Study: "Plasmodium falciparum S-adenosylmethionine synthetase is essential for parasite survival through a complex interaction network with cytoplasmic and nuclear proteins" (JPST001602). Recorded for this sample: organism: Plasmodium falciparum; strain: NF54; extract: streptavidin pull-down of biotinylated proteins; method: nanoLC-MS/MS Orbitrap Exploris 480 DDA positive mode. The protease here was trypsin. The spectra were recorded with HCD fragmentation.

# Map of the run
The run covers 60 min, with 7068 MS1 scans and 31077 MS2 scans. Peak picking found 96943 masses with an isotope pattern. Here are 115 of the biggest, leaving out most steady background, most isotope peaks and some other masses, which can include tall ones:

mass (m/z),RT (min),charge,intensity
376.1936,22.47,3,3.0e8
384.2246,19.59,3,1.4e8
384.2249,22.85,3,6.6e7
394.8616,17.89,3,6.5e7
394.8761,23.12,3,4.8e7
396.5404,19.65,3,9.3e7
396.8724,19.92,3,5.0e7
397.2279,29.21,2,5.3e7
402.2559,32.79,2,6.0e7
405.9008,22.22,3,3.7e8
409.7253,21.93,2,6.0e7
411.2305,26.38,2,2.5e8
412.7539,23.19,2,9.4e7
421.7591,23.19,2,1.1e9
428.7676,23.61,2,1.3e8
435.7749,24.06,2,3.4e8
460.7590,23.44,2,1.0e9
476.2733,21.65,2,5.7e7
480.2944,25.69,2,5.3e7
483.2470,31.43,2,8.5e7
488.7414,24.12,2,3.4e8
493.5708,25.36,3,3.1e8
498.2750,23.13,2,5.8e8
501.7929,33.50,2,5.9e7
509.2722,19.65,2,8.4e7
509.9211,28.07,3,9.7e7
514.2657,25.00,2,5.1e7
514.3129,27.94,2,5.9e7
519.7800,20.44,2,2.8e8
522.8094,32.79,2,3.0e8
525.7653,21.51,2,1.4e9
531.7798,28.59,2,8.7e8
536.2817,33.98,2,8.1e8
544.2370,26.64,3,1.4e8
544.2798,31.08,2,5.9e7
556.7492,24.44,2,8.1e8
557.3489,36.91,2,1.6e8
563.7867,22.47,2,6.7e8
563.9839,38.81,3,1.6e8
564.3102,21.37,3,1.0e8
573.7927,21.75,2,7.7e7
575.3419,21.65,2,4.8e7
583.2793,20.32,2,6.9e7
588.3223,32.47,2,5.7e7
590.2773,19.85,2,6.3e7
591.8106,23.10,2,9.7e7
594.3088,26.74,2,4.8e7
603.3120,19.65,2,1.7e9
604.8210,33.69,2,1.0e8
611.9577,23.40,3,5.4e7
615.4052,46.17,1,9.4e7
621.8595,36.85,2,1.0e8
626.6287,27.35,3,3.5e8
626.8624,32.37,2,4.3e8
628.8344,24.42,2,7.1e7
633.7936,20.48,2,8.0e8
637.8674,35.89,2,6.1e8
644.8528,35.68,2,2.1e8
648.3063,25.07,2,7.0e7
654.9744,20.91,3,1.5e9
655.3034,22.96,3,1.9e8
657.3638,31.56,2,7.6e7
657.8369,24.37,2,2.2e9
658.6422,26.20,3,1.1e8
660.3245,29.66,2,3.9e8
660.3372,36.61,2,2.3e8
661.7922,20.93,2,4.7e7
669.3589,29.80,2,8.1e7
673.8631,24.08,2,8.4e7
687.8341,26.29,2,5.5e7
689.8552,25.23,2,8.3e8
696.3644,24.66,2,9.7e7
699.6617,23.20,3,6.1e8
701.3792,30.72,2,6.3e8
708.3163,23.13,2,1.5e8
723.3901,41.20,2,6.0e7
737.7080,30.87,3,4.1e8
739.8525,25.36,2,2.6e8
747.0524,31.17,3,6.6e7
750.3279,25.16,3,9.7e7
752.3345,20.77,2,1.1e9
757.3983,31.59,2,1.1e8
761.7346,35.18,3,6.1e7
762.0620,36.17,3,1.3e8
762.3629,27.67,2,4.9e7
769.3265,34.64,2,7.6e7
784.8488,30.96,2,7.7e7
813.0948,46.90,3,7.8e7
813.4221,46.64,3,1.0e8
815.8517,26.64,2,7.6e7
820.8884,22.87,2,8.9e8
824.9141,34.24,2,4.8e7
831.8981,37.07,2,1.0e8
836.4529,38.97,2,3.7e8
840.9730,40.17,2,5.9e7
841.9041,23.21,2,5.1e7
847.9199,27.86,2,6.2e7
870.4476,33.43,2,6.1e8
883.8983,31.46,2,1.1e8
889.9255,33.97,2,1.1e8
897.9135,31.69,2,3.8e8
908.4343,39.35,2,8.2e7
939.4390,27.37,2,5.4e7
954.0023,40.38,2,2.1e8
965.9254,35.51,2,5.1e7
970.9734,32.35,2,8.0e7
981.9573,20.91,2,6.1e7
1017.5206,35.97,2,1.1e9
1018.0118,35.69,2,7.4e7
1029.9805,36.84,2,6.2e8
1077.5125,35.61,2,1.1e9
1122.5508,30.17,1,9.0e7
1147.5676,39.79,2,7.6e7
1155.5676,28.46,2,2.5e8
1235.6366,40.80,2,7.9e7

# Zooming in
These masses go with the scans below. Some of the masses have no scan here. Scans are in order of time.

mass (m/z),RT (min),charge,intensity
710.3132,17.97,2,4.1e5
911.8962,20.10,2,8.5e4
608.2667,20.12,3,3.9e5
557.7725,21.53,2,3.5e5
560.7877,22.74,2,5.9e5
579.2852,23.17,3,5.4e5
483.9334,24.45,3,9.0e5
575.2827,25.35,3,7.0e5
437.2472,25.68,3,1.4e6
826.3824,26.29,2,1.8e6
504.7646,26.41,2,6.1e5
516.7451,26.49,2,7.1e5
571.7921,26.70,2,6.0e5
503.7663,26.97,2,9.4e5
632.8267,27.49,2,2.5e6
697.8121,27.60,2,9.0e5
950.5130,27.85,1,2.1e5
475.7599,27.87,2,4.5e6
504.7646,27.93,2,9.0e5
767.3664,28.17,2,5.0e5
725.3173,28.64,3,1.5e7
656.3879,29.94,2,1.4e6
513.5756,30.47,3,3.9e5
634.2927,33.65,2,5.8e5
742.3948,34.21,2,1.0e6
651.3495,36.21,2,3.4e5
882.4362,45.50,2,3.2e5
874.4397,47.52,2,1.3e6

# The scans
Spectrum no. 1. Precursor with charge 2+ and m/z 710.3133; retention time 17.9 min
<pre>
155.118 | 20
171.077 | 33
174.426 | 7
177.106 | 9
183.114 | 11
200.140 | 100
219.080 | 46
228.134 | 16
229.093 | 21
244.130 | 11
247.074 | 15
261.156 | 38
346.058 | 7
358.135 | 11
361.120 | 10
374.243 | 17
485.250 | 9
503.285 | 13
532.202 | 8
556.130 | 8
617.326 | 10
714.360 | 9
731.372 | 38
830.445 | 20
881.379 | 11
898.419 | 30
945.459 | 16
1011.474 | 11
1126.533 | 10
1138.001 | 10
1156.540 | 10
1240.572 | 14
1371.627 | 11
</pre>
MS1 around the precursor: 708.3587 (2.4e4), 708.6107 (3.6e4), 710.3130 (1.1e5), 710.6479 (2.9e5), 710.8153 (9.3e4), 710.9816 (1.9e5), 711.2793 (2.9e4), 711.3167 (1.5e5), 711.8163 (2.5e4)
Assigned peaks:
261.156: y2 +NK
374.243: y3 +I
503.285: y4 +E
617.326: y5 +N
731.372: y6 +N
830.445: y7 +V
945.459: y8 +D
247.074: b2 +DM
361.120: b3 +N
244.130: y2-NH3
1156.540: y10-NH3
219.080: a2
200.140: IN-CO internal
228.134: IN internal
229.093: NN internal
358.135: NNE internal
ID: DMNNDVNNEINK
Estimated confidence: secure
Alternative assignments: none in contention

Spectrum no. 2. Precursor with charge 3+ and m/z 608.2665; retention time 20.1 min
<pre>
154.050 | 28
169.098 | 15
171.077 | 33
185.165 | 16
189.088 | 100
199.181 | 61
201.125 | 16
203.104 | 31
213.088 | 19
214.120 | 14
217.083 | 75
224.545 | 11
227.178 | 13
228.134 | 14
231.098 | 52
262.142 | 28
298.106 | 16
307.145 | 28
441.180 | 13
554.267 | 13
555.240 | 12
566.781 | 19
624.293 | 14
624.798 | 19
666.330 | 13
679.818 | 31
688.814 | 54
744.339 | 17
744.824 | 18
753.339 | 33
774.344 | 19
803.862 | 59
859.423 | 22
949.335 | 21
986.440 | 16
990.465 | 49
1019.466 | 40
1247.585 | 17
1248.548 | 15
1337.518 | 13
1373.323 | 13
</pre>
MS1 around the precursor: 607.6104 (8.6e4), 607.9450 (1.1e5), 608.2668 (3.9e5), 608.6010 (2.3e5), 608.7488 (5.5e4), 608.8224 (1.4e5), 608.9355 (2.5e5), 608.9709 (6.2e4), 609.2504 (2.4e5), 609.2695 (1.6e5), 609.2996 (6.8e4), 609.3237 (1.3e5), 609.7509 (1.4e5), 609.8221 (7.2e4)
Assigned peaks:
262.142: y2 +DK
1019.466: y8
566.781: y9++ +L
1247.585: y10 +D
624.293: y10++
688.814: y11++ +E
753.339: y12++ +E
803.862: y13++ +T
217.083: b2 +SE
679.818: y11-H2O++
744.339: y12-H2O++
744.824: y12-NH3++
189.088: a2
203.104: ET-CO internal
213.088: ET-H2O internal
231.098: ET internal
624.798: y10++ isotope
ID: SETEEDLDLERDEDK
Estimated confidence: secure
Alternative assignments: none in contention

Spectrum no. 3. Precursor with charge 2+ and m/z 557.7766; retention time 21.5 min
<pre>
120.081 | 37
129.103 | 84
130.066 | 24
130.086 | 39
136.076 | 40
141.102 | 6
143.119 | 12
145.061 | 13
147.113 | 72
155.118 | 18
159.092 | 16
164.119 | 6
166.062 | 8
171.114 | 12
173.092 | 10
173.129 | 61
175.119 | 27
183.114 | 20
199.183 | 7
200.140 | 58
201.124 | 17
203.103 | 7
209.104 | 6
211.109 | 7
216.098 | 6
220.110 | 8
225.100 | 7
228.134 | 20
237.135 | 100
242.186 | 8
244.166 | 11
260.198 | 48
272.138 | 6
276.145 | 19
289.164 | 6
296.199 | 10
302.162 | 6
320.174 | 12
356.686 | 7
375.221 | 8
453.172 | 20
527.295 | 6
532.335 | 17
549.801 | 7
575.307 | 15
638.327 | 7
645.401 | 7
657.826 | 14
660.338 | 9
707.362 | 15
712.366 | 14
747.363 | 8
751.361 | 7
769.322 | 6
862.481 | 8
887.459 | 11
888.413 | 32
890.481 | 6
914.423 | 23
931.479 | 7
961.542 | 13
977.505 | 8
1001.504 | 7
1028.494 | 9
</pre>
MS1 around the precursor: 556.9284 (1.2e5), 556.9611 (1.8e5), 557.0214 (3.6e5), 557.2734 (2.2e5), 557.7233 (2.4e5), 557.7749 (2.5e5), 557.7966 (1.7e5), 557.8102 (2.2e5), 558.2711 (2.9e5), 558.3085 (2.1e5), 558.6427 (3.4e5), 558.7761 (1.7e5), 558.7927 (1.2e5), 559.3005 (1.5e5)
Assigned peaks:
147.113: y1 +K
244.166: y2 +P
751.361: y7
914.423: y8 +Y
201.124: b2 +TV
129.103: y1-H2O
130.086: y1-NH3
183.114: b2-H2O
173.129: a2
120.081: immonium F
136.076: immonium Y
ID: TVYESSGFPK
Estimated confidence: uncertain
Alternative assignments: none in contention

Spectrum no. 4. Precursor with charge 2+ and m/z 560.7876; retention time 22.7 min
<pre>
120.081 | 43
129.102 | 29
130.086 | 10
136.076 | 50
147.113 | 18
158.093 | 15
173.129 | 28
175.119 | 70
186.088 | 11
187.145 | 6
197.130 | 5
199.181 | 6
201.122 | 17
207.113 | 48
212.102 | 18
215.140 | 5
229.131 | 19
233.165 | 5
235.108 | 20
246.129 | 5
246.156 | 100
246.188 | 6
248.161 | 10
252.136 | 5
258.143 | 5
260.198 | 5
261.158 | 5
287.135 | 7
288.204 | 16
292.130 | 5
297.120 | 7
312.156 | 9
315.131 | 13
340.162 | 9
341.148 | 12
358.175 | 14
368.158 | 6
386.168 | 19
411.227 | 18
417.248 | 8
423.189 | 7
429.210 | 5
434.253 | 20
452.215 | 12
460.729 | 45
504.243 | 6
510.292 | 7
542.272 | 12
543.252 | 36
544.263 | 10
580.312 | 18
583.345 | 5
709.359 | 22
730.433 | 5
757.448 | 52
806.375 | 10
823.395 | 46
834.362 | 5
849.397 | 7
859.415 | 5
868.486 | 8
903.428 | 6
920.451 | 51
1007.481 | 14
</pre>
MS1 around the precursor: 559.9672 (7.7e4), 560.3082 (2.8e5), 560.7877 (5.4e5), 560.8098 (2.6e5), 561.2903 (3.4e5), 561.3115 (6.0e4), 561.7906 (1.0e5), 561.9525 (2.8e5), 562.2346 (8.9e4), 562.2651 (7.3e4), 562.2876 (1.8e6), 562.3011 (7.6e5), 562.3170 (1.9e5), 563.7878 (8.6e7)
Assigned peaks:
175.119: y1 +R
288.204: y2 +L
417.248: y3 +E
580.312: y4 +Y
709.359: y5 +E
823.395: y6 +N
920.451: y7 +P
460.729: y7++
1007.481: y8 +S
504.243: y8++
201.122: b2 +IS
158.093: y1-NH3
806.375: y6-NH3
903.428: y7-NH3
452.215: y7-NH3++
173.129: a2
341.148: PNE internal
136.076: immonium Y
ID: ISPNEYELR
Estimated confidence: secure
Alternative assignments: none in contention

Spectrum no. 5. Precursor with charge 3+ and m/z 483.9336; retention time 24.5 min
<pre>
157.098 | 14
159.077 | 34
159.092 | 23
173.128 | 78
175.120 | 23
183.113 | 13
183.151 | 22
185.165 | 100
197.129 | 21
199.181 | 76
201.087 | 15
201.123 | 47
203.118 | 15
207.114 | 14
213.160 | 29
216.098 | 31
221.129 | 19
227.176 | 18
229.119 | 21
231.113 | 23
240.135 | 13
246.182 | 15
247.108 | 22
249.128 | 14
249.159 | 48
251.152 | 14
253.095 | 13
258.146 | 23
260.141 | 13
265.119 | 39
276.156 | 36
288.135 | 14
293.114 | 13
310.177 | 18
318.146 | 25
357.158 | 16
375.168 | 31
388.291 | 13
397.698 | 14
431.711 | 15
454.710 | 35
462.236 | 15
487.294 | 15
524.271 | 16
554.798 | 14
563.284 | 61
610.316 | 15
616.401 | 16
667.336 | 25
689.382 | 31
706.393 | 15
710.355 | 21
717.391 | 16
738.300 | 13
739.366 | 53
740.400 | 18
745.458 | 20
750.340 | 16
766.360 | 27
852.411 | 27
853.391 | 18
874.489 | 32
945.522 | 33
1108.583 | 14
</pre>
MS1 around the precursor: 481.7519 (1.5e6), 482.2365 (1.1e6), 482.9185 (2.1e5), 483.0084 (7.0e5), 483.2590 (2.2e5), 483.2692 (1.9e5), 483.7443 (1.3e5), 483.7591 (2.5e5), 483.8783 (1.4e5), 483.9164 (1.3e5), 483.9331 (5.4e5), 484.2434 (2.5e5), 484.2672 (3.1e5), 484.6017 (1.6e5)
Assigned peaks:
388.291: y3 +LKK
616.401: y5 +VE
874.489: y7 +EE
945.522: y8 +A
1108.583: y9 +Y
554.798: y9++
213.160: b2 +LV
610.316: y10-H2O++
185.165: a2
ID: LVEYAEEVELKK
Estimated confidence: secure
Alternative assignments: none in contention

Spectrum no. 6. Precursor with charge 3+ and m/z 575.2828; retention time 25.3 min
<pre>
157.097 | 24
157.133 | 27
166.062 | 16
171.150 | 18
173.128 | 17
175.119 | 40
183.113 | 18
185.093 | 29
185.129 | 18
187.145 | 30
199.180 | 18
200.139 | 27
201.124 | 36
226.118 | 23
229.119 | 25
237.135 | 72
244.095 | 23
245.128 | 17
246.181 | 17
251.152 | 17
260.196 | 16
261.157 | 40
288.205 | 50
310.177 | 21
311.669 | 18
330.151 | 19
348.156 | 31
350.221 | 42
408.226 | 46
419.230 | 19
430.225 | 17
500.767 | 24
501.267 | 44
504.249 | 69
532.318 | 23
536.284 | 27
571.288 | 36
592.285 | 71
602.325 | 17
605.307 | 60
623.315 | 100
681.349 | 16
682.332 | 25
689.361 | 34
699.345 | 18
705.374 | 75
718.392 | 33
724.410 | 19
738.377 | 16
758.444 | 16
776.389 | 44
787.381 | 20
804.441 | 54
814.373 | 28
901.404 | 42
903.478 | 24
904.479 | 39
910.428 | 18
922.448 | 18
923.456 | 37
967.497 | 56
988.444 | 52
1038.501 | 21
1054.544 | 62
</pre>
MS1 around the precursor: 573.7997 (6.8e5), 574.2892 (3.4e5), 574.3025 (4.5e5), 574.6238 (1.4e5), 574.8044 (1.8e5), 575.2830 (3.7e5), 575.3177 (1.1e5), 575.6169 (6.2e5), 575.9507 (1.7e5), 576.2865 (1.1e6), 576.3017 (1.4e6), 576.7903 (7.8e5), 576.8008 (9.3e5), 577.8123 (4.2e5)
Assigned peaks:
261.157: y2 +NK
408.226: y3 +F
571.288: y4 +Y
699.345: y5 +Q
814.373: y6 +D
901.404: y7 +S
988.444: y8 +S
237.135: b2 +VH
350.221: b3 +I
536.284: b5 +AD
623.315: b6 +S
605.307: b6-H2O
718.392: b7-H2O
504.249: b10-H2O++
ID: VHIADSISSDQYFNK
Estimated confidence: secure
Alternative assignments: none in contention

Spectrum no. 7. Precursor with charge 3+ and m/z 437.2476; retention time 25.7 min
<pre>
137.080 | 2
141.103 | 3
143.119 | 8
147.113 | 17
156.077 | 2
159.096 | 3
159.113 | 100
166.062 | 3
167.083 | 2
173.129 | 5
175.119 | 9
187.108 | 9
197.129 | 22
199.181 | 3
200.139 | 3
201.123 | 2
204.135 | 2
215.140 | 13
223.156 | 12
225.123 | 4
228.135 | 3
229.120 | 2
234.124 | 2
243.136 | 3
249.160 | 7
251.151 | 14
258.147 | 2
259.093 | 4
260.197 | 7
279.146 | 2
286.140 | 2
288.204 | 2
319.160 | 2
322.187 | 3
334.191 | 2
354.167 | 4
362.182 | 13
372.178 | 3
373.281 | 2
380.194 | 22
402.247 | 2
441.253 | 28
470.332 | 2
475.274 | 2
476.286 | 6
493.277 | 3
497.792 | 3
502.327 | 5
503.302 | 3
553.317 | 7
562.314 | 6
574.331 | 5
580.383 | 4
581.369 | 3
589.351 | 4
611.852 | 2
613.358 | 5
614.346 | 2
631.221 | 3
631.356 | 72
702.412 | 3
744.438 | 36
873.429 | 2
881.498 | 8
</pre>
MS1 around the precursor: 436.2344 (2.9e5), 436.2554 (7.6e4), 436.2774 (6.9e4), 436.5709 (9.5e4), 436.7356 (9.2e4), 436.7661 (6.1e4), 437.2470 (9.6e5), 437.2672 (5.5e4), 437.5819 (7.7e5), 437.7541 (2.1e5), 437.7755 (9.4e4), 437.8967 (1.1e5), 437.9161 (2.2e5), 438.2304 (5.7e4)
Assigned peaks:
175.119: y1 +R
288.204: y2 +I
402.247: y3 +N
503.302: y4 +T
574.331: y5 +A
631.356: y6 +G
744.438: y7 +I
881.498: y8 +H
441.253: y8++
497.792: y9++ +I
562.314: y10++ +E
611.852: y11++ +V
187.108: b2 +SV
553.317: y10-H2O++
159.113: a2
200.139: NI-CO internal
201.123: VE-CO internal
215.140: EI-CO internal
223.156: IH-CO internal
225.123: EI-H2O internal
228.135: NI internal
229.120: VE internal
243.136: EI internal
251.151: IH internal
362.182: EIH-H2O internal
380.194: EIH internal
493.277: EIHI internal
ID: SVEIHIGATNIR
Estimated confidence: secure
Alternative assignments: none in contention

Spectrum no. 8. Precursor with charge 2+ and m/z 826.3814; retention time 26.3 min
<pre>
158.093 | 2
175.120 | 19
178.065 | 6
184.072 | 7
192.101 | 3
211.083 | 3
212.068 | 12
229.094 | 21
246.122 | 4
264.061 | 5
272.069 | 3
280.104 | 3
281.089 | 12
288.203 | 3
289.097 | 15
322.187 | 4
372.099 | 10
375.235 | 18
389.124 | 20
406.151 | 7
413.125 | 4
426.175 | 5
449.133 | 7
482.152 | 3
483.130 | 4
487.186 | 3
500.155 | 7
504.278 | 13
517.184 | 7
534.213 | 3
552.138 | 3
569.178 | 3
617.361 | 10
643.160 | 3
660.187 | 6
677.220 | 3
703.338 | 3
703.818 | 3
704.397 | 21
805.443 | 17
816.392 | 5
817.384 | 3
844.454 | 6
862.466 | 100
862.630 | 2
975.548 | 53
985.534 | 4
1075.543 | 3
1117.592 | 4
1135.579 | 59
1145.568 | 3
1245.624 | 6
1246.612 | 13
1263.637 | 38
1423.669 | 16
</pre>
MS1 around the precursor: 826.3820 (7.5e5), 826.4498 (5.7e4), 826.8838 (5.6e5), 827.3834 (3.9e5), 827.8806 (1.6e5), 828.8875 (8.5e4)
Assigned peaks:
175.120: y1 +R
288.203: y2 +I
375.235: y3 +S
504.278: y4 +E
617.361: y5 +L
704.397: y6 +S
805.443: y7 +T
862.466: y8 +G
975.548: y9 +L
1135.579: y10 +C(+57.02)
1263.637: y11 +Q
1423.669: y12 +C(+57.02)
229.094: b2 +NN
389.124: b3 +C(+57.02)
517.184: b4 +Q
677.220: b5 +C(+57.02)
158.093: y1-NH3
844.454: y8-H2O
1245.624: y11-H2O
1246.612: y11-NH3
703.338: y12-H2O++
703.818: y12-NH3++
211.083: b2-H2O
212.068: b2-NH3
372.099: b3-NH3
500.155: b4-NH3
660.187: b5-NH3
817.384: precursor-H2O++
289.097: C(+57.02)Q internal
ID: NNC(+57.02)QC(+57.02)LGTSLESIR
Estimated confidence: secure
Alternative assignments: none in contention

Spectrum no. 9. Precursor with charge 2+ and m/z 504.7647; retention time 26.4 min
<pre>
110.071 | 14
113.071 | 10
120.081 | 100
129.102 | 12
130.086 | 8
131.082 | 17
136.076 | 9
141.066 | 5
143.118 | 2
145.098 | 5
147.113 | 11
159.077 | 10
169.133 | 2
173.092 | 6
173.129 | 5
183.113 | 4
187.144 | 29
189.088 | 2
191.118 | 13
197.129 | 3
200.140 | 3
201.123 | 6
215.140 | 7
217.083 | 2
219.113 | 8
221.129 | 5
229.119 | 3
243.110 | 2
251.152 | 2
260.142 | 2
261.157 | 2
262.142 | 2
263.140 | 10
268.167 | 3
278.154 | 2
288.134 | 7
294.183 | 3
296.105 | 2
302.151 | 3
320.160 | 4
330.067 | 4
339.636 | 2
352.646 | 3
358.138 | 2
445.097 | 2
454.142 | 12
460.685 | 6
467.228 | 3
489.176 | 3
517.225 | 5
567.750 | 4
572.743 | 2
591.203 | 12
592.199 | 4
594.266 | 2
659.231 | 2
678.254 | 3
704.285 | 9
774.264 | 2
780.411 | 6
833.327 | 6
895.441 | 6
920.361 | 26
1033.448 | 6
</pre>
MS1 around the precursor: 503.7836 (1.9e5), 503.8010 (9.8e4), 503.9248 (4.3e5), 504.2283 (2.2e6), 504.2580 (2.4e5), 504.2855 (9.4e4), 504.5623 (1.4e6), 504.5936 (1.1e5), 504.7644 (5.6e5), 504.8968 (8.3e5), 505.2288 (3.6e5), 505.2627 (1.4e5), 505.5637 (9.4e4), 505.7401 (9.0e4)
Assigned peaks:
147.113: y1 +K
294.183: y2 +F
780.411: y6
895.441: y7 +D
229.119: b2 +LD
129.102: y1-H2O
130.086: y1-NH3
201.123: a2
358.138: DNQ internal
489.176: DNQM internal
120.081: immonium F
ID: LDNQMIFK
Estimated confidence: probable
Alternative assignments: none in contention

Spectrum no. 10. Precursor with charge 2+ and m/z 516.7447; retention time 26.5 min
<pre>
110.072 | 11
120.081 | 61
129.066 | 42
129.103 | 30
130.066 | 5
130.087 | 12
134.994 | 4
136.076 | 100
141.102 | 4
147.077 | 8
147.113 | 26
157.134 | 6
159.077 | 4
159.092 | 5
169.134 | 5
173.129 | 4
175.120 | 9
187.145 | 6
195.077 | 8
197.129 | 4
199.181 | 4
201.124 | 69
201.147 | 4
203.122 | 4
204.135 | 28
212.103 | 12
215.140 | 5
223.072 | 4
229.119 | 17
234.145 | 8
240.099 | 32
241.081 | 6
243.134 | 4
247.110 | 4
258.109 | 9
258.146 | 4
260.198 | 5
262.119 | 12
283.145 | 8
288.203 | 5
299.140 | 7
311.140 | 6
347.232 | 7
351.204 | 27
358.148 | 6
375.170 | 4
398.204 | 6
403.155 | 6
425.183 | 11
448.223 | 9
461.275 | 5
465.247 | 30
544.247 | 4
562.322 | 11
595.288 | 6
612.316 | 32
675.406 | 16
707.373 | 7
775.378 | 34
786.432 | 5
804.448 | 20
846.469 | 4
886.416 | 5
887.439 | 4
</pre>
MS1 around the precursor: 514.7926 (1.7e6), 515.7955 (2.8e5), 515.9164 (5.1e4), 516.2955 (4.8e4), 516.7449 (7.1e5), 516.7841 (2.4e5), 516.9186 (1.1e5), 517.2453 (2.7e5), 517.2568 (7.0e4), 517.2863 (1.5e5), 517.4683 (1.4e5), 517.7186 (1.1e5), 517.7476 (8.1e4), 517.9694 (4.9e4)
Assigned peaks:
147.113: y1 +K
204.135: y2 +G
351.204: y3 +F
465.247: y4 +N
612.316: y5 +F
775.378: y6 +Y
258.109: b2 +EQ
129.103: y1-H2O
130.087: y1-NH3
448.223: y4-NH3
595.288: y5-NH3
886.416: y7-NH3
240.099: b2-H2O
241.081: b2-NH3
262.119: FN internal
283.145: YF-CO internal
311.140: YF internal
425.183: YFN internal
120.081: immonium F
136.076: immonium Y
ID: EQYFNFGK
Estimated confidence: secure
Alternative assignments: none in contention

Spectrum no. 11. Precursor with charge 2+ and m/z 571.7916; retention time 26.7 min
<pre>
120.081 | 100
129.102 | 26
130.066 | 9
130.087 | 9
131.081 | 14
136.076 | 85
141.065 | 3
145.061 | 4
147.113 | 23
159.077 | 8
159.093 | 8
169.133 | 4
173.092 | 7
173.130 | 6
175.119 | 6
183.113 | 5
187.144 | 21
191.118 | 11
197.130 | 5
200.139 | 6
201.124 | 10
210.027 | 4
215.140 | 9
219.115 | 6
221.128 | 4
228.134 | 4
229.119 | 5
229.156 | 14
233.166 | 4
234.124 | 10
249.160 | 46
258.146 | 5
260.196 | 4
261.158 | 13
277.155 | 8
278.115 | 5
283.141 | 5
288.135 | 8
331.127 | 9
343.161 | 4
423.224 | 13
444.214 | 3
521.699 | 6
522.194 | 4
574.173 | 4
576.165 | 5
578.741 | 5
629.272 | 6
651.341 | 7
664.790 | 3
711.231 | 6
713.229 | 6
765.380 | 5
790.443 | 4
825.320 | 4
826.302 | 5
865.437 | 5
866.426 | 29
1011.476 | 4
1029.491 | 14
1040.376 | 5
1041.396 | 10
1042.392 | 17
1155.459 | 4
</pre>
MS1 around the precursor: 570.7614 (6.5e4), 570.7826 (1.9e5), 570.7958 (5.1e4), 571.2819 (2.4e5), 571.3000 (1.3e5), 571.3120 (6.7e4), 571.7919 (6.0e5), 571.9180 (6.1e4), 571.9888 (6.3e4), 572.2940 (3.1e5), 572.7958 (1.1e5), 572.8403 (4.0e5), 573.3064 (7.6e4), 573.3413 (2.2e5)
Assigned peaks:
147.113: y1 +K
423.224: y3 +FE
651.341: y5 +DI
765.380: y6 +N
866.426: y7 +T
1029.491: y8 +Y
277.155: b2 +IY
129.102: y1-H2O
130.087: y1-NH3
258.146: y2-H2O
1011.476: y8-H2O
249.160: a2
201.124: DI-CO internal
229.119: DI internal
233.166: IF-CO internal
261.158: IF internal
331.127: TND internal
343.161: NDI internal
120.081: immonium F
136.076: immonium Y
ID: IYTNDIFEK
Estimated confidence: secure
Alternative assignments: none in contention

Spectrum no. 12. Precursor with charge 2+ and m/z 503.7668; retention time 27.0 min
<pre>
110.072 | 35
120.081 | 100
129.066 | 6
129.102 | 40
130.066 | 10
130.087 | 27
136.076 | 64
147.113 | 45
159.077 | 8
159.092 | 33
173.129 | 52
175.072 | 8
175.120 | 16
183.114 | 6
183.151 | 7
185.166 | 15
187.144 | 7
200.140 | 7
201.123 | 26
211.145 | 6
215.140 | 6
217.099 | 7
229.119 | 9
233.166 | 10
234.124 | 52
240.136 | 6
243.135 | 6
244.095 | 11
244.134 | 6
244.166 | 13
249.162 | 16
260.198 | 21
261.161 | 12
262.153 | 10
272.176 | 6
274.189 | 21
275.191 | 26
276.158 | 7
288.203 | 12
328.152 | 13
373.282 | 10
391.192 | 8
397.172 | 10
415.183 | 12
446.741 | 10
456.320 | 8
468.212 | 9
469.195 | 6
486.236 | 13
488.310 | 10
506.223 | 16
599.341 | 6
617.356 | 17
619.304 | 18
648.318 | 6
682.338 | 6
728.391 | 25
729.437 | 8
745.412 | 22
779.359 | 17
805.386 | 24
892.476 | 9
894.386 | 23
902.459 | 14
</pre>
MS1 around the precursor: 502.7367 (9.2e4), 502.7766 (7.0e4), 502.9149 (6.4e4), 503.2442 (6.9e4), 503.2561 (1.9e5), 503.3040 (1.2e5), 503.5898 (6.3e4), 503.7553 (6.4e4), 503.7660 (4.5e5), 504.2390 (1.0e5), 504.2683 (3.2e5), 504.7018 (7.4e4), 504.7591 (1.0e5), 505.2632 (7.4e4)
Assigned peaks:
147.113: y1 +K
260.198: y2 +L
373.282: y3 +L
488.310: y4 +D
617.356: y5 +E
745.412: y6 +Q
892.476: y7 +F
446.741: y7++
129.102: y1-H2O
130.087: y1-NH3
599.341: y5-H2O
728.391: y6-NH3
234.124: a2
120.081: immonium F
ID: NFQEDLLK
Estimated confidence: secure
Alternative assignments: none in contention

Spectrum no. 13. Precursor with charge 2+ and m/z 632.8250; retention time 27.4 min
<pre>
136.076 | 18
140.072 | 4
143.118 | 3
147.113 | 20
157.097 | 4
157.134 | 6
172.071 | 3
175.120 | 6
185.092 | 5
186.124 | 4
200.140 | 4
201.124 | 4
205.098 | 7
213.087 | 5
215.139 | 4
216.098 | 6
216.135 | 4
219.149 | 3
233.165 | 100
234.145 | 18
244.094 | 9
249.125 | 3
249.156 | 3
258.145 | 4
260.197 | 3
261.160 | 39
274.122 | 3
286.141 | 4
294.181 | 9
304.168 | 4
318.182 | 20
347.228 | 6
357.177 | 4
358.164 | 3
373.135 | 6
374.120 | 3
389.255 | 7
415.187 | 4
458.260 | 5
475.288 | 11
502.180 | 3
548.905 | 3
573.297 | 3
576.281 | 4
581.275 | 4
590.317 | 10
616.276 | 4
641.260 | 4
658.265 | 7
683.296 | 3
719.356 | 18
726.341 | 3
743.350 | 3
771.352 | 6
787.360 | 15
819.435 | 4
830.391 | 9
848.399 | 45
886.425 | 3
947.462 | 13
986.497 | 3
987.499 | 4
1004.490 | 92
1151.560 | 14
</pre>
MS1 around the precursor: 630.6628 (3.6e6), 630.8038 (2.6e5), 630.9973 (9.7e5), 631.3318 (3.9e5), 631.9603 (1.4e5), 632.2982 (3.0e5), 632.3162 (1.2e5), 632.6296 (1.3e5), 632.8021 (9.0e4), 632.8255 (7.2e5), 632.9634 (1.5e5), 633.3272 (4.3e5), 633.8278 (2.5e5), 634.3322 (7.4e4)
Assigned peaks:
147.113: y1 +K
234.145: y2 +S
347.228: y3 +I
475.288: y4 +Q
590.317: y5 +D
719.356: y6 +E
848.399: y7 +E
947.462: y8 +V
1004.490: y9 +G
1151.560: y10 +F
576.281: y10++
261.160: b2 +LF
318.182: b3 +G
216.135: y2-H2O
458.260: y4-NH3
830.391: y7-H2O
233.165: a2
157.097: GV internal
201.124: IS internal
205.098: FG internal
216.098: DQ-CO internal
244.094: DQ internal
286.141: GVE internal
304.168: FGV internal
357.177: DQI internal
358.164: VEE internal
373.135: EDQ internal
374.120: EED internal
502.180: EEDQ internal
ID: LFGVEEDQISK
Estimated confidence: secure
Alternative assignments: none in contention

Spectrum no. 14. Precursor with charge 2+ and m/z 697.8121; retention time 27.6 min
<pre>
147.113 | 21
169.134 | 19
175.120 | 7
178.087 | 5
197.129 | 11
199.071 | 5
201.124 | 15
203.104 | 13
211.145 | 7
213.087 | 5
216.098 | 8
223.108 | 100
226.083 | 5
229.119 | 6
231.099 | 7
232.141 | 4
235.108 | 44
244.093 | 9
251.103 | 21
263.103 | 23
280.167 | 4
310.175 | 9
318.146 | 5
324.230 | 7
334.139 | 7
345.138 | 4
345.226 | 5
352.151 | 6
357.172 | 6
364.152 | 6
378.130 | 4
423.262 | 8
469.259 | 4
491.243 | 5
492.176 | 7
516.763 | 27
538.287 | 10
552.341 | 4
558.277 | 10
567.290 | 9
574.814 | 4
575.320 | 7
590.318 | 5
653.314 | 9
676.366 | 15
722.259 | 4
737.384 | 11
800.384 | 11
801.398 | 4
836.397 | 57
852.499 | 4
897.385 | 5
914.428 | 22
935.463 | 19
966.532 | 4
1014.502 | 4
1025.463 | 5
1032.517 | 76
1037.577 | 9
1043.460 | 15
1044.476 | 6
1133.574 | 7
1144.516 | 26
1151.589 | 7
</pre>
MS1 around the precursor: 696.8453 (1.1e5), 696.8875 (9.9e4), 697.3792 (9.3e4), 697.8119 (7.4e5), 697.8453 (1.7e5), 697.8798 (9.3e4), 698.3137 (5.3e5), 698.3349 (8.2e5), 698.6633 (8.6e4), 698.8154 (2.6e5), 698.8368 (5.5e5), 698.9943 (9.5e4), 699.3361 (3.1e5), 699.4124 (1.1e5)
Assigned peaks:
147.113: y1 +K
310.175: y2 +Y
423.262: y3 +L
538.287: y4 +D
653.314: y5 +D
800.384: y6 +F
914.428: y7 +N
1043.460: y8 +E
1144.516: y9 +T
251.103: b2 +SY
352.151: b3 +T
1025.463: y8-H2O
334.139: b3-H2O
223.108: a2
345.138: TEN internal
378.130: FDD internal
492.176: NFDD internal
ID: SYTENFDDLYK
Estimated confidence: secure
Alternative assignments: none in contention

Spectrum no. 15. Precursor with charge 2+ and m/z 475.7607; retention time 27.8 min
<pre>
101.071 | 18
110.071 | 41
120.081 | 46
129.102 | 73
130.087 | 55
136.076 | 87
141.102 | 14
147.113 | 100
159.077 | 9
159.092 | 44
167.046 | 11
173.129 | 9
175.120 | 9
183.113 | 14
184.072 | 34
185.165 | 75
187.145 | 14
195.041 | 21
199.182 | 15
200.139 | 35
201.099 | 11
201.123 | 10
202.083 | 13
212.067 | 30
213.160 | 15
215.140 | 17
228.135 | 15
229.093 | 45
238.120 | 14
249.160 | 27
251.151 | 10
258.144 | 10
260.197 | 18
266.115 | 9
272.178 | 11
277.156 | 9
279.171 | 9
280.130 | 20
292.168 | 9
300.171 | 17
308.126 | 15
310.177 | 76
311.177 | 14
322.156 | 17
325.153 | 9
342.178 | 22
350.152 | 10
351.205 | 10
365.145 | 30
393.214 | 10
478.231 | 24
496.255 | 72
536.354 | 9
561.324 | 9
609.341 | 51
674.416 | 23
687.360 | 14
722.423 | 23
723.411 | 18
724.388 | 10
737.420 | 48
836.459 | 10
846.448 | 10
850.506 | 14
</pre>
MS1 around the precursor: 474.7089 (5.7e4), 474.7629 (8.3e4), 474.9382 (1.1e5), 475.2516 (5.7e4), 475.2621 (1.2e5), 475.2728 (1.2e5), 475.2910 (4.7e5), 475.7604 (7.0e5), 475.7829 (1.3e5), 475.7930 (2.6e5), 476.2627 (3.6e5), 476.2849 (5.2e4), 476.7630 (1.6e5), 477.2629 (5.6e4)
Assigned peaks:
147.113: y1 +K
310.177: y2 +Y
496.255: y3 +W
609.341: y4 +I
722.423: y5 +L
836.459: y6 +N
229.093: b2 +NN
342.178: b3 +L
129.102: y1-H2O
130.087: y1-NH3
292.168: y2-H2O
212.067: b2-NH3
325.153: b3-NH3
201.099: a2
200.139: NL-CO internal
228.135: NL internal
272.178: IW-CO internal
300.171: IW internal
322.156: WY-CO internal
350.152: WY internal
136.076: immonium Y
159.092: immonium W
ID: NNLIWYK
Estimated confidence: secure
Alternative assignments: none in contention

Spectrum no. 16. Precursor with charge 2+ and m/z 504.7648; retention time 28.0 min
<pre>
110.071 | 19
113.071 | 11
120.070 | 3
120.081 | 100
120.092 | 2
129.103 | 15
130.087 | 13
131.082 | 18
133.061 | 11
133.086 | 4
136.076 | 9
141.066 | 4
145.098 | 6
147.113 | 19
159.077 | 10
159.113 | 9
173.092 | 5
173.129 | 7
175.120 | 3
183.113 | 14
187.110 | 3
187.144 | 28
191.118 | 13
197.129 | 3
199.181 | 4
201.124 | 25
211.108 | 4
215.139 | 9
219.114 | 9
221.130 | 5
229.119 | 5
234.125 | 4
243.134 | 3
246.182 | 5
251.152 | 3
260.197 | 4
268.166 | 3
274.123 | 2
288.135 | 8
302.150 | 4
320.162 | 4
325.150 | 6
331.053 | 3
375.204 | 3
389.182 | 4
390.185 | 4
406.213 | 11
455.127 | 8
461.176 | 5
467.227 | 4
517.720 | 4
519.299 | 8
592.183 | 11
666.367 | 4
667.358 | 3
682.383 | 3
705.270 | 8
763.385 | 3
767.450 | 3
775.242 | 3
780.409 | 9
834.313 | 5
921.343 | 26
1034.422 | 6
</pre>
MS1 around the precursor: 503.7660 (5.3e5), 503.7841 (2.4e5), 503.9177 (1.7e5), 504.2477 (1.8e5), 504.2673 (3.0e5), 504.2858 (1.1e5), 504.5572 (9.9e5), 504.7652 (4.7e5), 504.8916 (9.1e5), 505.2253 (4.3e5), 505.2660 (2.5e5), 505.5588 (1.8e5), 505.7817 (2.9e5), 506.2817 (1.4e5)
Assigned peaks:
147.113: y1 +K
246.182: y2 +V
406.213: y3 +C(+57.02)
519.299: y4 +I
666.367: y5 +F
780.409: y6 +N
229.119: b2 +EV
129.103: y1-H2O
130.087: y1-NH3
389.182: y3-NH3
763.385: y6-NH3
211.108: b2-H2O
325.150: b3-H2O
201.124: a2
375.204: NFI internal
120.081: immonium F
ID: EVNFIC(+57.02)VK
Estimated confidence: secure
Alternative assignments: none in contention

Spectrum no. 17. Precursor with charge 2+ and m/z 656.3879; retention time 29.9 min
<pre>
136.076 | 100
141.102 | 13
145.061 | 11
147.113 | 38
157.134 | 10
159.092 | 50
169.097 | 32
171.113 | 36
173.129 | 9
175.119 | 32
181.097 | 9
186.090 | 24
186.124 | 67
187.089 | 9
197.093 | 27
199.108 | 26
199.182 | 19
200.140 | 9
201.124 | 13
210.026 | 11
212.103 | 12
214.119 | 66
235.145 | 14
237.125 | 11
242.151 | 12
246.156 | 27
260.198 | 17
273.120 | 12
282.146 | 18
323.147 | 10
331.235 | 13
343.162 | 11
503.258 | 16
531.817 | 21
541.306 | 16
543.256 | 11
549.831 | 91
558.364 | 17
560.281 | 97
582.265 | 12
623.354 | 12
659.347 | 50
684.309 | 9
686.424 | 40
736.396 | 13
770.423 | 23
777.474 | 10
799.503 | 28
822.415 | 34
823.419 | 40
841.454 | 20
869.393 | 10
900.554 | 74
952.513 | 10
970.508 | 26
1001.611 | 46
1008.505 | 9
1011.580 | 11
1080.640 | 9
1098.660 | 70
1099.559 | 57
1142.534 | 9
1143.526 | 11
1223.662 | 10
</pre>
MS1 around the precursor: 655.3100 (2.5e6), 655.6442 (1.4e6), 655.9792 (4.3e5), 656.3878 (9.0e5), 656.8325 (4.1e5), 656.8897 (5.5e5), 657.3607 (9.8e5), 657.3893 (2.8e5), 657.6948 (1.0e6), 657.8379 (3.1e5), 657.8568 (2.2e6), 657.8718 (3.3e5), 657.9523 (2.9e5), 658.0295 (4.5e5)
Assigned peaks:
147.113: y1 +K
260.198: y2 +L
331.235: y3 +A
558.364: y5 +NL
686.424: y6 +Q
799.503: y7 +L
900.554: y8 +T
1001.611: y9 +T
1098.660: y10 +P
549.831: y10++
214.119: b2 +VN
1080.640: y10-H2O
197.093: b2-NH3
736.396: b7-H2O
186.124: a2
ID: VNPTTLQNLALK
Estimated confidence: secure
Alternative assignments: none in contention
Another precursor seems to contribute: NAHSATTWSGQYVGGAEAR, 3+, precursor 654.98. Ions: y1 175.119, b2 186.090, y2 246.156, b3 323.147, y5 503.258, y6 560.281, b6 582.265, y7 659.347, y8 822.415, b8 869.393

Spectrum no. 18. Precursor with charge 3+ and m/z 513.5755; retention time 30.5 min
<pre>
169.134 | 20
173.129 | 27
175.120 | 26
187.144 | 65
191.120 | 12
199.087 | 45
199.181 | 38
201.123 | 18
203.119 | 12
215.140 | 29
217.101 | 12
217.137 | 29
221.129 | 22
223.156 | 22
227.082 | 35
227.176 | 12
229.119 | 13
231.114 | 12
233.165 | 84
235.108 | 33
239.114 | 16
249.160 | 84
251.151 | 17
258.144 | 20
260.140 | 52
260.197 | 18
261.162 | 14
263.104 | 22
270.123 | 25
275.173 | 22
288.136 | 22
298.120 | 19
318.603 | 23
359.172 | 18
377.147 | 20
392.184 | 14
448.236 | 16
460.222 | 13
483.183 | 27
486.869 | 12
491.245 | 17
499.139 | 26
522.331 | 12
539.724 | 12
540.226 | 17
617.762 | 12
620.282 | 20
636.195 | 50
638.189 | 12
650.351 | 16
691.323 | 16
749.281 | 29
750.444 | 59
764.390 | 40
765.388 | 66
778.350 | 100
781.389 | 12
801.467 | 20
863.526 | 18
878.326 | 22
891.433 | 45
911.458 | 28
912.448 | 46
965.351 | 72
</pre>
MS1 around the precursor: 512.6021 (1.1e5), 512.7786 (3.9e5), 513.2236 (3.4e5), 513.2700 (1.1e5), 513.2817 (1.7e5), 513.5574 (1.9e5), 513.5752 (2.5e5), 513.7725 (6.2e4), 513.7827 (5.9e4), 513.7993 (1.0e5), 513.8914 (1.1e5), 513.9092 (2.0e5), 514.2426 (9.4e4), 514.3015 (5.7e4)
Assigned peaks:
175.120: y1 +R
448.236: y3 +C(+57.02)L
620.282: y5 +GD
691.323: y6 +A
778.350: y7 +S
891.433: y8 +I
263.104: b2 +FD
460.222: b8++
235.108: a2
ID: FDFTHISAGDC(+57.02)LR
Estimated confidence: secure
Alternative assignments: none in contention

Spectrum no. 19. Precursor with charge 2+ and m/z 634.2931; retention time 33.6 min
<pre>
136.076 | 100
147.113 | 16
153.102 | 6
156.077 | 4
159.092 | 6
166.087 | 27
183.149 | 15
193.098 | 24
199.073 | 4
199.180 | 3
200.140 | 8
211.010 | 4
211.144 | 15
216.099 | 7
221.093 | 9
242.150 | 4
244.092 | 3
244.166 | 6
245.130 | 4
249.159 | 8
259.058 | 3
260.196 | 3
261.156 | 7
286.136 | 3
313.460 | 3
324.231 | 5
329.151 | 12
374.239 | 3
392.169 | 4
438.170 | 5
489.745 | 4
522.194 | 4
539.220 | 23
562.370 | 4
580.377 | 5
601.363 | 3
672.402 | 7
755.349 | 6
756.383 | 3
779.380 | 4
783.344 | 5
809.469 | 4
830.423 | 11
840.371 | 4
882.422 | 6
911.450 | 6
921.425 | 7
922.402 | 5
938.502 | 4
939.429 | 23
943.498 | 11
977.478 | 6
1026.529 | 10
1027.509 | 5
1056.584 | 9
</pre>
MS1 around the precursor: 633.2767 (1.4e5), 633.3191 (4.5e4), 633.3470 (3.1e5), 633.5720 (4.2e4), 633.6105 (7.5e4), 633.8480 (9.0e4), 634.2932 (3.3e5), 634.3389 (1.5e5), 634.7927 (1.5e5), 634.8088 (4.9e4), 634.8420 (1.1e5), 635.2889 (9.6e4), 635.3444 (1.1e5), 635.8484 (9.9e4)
Assigned peaks:
166.087: y1 +F
329.151: y2 +Y
830.423: y7
438.170: b4
539.220: b5 +T
783.344: b7 +PF
392.169: b7++
882.422: b8 +V
939.429: b9 +G
522.194: b5-NH3
921.425: b9-H2O
922.402: b9-NH3
755.349: a7
193.098: GY-CO internal
216.099: EN-CO internal
221.093: GY internal
244.092: EN internal
245.130: PF internal
136.076: immonium Y
ID: GENHTPFVGYF
Estimated confidence: secure
Alternative assignments: none in contention

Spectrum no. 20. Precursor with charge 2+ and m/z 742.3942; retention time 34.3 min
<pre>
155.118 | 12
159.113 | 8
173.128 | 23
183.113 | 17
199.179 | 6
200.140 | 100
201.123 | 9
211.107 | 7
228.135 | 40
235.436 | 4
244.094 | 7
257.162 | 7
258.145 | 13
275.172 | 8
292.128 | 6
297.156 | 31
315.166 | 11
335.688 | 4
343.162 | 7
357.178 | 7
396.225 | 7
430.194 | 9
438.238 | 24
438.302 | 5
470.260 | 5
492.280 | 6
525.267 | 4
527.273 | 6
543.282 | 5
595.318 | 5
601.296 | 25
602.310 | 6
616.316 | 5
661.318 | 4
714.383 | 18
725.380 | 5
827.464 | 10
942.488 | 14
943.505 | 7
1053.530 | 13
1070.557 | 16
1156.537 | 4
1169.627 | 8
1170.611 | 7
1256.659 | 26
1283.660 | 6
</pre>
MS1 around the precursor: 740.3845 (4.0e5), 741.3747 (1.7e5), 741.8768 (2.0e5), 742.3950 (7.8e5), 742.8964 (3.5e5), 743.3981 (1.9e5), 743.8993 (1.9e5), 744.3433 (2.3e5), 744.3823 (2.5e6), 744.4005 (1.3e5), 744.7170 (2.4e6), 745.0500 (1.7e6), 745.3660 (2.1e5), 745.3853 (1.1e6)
Assigned peaks:
275.172: y2 +QK
438.238: y3 +Y
601.296: y4 +Y
714.383: y5 +L
827.464: y6 +I
942.488: y7 +D
1070.557: y8 +Q
1169.627: y9 +V
1256.659: y10 +S
228.135: b2 +NL
315.166: b3 +S
257.162: y2-H2O
258.145: y2-NH3
1053.530: y8-NH3
527.273: y8-NH3++
211.107: b2-NH3
297.156: b3-H2O
396.225: b4-H2O
525.267: b5-NH3
200.140: a2
173.128: LS-CO internal
183.113: LS-H2O internal
201.123: LS internal
244.094: QD internal
292.128: YQ internal
343.162: VQD internal
357.178: QDI internal
430.194: SVQD internal
470.260: QDIL internal
ID: NLSVQDILYYQK
Estimated confidence: secure
Alternative assignments: none in contention

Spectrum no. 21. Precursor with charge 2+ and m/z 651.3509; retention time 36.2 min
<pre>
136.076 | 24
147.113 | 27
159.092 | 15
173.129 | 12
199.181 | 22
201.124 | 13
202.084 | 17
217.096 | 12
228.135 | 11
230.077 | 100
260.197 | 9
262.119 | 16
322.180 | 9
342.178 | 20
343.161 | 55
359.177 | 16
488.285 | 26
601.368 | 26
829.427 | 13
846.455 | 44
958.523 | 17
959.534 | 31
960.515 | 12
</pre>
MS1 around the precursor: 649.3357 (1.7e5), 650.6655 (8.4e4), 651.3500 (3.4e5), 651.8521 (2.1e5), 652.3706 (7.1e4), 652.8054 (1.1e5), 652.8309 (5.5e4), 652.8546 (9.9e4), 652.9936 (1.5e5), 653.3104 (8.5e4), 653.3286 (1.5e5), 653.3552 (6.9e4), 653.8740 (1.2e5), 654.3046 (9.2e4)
Assigned peaks:
147.113: y1 +K
260.197: y2 +I
488.285: y4 +NN
601.368: y5 +I
846.455: y7 +NM
959.534: y8 +I
230.077: b2 +ND
343.161: b3 +L
829.427: y7-NH3
202.084: a2
228.135: IN internal
342.178: INN internal
359.177: INM internal
ID: NDLINMINNIK
Estimated confidence: secure
Alternative assignments: none in contention

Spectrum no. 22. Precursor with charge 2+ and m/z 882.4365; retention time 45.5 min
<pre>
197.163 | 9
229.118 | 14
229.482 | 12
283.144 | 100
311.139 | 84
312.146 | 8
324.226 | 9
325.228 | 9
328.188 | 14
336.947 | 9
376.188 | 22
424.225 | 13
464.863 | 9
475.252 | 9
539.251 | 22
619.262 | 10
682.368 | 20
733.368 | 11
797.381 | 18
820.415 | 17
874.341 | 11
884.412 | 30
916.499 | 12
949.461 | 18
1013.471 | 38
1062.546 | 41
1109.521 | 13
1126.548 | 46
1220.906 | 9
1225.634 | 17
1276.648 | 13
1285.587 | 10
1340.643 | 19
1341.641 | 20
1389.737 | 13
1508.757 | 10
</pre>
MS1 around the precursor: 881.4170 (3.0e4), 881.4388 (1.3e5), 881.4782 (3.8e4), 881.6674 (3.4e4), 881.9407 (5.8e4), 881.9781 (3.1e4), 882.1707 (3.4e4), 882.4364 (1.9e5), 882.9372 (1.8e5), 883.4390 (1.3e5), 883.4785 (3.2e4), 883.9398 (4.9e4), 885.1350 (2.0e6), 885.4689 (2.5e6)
Assigned peaks:
682.368: y5
797.381: y6 +D
884.412: y7 +S
1013.471: y8 +E
1126.548: y9 +L
1225.634: y10 +V
1340.643: y11 +D
311.139: b2 +YF
424.225: b3 +L
539.251: b4 +D
1109.521: y9-NH3
949.461: b8-H2O
283.144: a2
229.118: LD internal
328.188: LDV internal
376.188: FLD internal
1341.641: y11 isotope
ID: YFLDVLESDLMQYK
Estimated confidence: favoured
Alternative assignments: YFLDVLESDLM(+15.99)QFK [outside chance]
More than one peptide fits the precursor and some of the fragments.

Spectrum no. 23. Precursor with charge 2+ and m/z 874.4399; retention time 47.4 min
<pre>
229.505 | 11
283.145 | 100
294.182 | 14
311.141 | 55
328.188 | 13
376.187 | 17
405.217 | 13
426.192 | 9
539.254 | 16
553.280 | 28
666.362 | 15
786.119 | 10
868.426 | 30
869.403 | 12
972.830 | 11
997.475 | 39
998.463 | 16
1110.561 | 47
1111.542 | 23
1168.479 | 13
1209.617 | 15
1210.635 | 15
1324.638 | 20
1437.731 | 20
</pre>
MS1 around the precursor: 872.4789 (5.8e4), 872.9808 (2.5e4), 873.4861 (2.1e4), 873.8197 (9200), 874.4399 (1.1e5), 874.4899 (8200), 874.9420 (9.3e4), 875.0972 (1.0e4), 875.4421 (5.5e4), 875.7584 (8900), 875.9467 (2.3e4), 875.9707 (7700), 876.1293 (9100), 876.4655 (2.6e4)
Assigned peaks:
294.182: y2 +FK
553.280: y4 +MQ
666.362: y5 +L
868.426: y7 +SD
997.475: y8 +E
1110.561: y9 +L
1209.617: y10 +V
1324.638: y11 +D
1437.731: y12 +L
311.141: b2 +YF
539.254: b4 +LD
405.217: y3-NH3
283.145: a2
328.188: LDV internal
376.187: FLD internal
ID: YFLDVLESDLMQFK
Estimated confidence: secure
Alternative assignments: none in contention

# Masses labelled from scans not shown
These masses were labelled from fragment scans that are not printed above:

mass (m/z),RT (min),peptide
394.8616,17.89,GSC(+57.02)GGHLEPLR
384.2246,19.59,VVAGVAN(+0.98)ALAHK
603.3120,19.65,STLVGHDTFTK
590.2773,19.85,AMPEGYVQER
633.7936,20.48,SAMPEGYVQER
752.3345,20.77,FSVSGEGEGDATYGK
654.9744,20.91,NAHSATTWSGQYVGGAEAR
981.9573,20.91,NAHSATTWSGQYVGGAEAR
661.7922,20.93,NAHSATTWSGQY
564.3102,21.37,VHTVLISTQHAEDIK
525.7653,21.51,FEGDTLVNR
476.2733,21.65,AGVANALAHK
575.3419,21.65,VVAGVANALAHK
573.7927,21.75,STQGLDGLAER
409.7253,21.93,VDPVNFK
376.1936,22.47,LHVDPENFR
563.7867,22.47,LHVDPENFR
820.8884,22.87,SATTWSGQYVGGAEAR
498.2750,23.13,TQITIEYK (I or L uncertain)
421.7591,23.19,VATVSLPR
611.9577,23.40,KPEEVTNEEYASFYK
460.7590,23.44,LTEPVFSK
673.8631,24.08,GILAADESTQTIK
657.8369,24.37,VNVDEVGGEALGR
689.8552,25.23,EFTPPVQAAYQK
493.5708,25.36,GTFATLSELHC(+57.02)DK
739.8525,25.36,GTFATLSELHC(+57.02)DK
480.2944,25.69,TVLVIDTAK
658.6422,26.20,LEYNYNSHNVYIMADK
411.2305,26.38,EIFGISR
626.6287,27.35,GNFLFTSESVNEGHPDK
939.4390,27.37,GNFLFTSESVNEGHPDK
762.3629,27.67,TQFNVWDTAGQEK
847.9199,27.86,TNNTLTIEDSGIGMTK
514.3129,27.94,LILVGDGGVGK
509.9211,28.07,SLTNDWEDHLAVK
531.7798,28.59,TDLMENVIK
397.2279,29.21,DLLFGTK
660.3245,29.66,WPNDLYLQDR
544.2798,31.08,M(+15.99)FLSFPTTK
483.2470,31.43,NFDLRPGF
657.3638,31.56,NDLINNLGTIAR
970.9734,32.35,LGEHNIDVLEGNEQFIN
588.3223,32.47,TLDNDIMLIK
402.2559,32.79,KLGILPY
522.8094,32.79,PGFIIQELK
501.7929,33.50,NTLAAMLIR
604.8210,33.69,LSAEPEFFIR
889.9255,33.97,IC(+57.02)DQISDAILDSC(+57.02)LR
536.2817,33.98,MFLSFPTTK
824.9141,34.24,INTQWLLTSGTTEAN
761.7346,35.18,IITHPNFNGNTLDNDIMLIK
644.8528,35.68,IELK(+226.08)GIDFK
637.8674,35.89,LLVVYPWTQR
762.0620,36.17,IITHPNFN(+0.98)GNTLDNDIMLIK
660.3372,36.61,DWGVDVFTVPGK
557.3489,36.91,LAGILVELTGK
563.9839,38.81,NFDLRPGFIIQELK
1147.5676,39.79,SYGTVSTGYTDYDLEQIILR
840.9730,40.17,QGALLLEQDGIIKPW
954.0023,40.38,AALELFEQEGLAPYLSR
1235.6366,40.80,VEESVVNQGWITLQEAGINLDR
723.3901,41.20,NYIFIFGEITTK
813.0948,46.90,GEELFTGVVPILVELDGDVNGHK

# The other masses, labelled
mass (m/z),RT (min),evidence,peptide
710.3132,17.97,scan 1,DMNNDVNNEINK
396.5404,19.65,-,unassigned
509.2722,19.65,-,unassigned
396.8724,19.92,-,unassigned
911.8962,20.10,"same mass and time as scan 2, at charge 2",SETEEDLDLERDEDK
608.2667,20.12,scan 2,SETEEDLDLERDEDK
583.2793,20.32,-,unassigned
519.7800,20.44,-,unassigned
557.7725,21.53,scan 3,TVYESSGFPK (uncertain)
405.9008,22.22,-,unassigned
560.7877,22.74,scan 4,ISPNEYELR
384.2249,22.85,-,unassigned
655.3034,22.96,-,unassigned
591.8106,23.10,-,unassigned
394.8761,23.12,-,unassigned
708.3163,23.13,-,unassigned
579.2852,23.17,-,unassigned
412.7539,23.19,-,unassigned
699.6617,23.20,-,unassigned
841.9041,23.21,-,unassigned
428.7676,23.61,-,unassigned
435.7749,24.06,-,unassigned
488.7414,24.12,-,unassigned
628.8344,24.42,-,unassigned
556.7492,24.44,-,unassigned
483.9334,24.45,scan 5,LVEYAEEVELKK
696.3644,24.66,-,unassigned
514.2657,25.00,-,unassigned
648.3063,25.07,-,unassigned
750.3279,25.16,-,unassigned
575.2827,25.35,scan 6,VHIADSISSDQYFNK
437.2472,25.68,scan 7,SVEIHIGATNIR
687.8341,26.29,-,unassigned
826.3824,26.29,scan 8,NNC(+57.02)QC(+57.02)LGTSLESIR
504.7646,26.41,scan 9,LDNQMIFK
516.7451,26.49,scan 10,EQYFNFGK
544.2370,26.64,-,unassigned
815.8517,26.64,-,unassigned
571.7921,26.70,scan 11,IYTNDIFEK
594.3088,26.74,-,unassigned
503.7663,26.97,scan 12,NFQEDLLK
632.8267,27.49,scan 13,LFGVEEDQISK
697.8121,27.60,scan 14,SYTENFDDLYK
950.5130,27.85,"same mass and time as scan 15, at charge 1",NNLIWYK
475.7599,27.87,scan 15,NNLIWYK
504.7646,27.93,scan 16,EVNFIC(+57.02)VK
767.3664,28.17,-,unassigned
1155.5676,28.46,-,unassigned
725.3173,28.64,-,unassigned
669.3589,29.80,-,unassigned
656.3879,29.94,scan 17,VNPTTLQNLALK
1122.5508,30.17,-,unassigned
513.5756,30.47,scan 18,FDFTHISAGDC(+57.02)LR
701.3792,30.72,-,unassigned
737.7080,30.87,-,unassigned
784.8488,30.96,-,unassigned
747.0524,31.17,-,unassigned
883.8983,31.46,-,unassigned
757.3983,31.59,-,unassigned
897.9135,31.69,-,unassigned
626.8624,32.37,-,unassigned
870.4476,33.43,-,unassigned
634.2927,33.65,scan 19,GENHTPFVGYF
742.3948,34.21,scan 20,NLSVQDILYYQK
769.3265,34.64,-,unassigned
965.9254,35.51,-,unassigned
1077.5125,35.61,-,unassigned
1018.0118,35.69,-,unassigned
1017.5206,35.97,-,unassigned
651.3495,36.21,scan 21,NDLINMINNIK
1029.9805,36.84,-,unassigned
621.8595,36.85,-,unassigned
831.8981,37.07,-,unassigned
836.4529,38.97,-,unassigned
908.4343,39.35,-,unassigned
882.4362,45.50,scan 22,YFLDVLESDLMQYK (uncertain)
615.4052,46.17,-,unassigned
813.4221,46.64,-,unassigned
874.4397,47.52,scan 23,YFLDVLESDLMQFK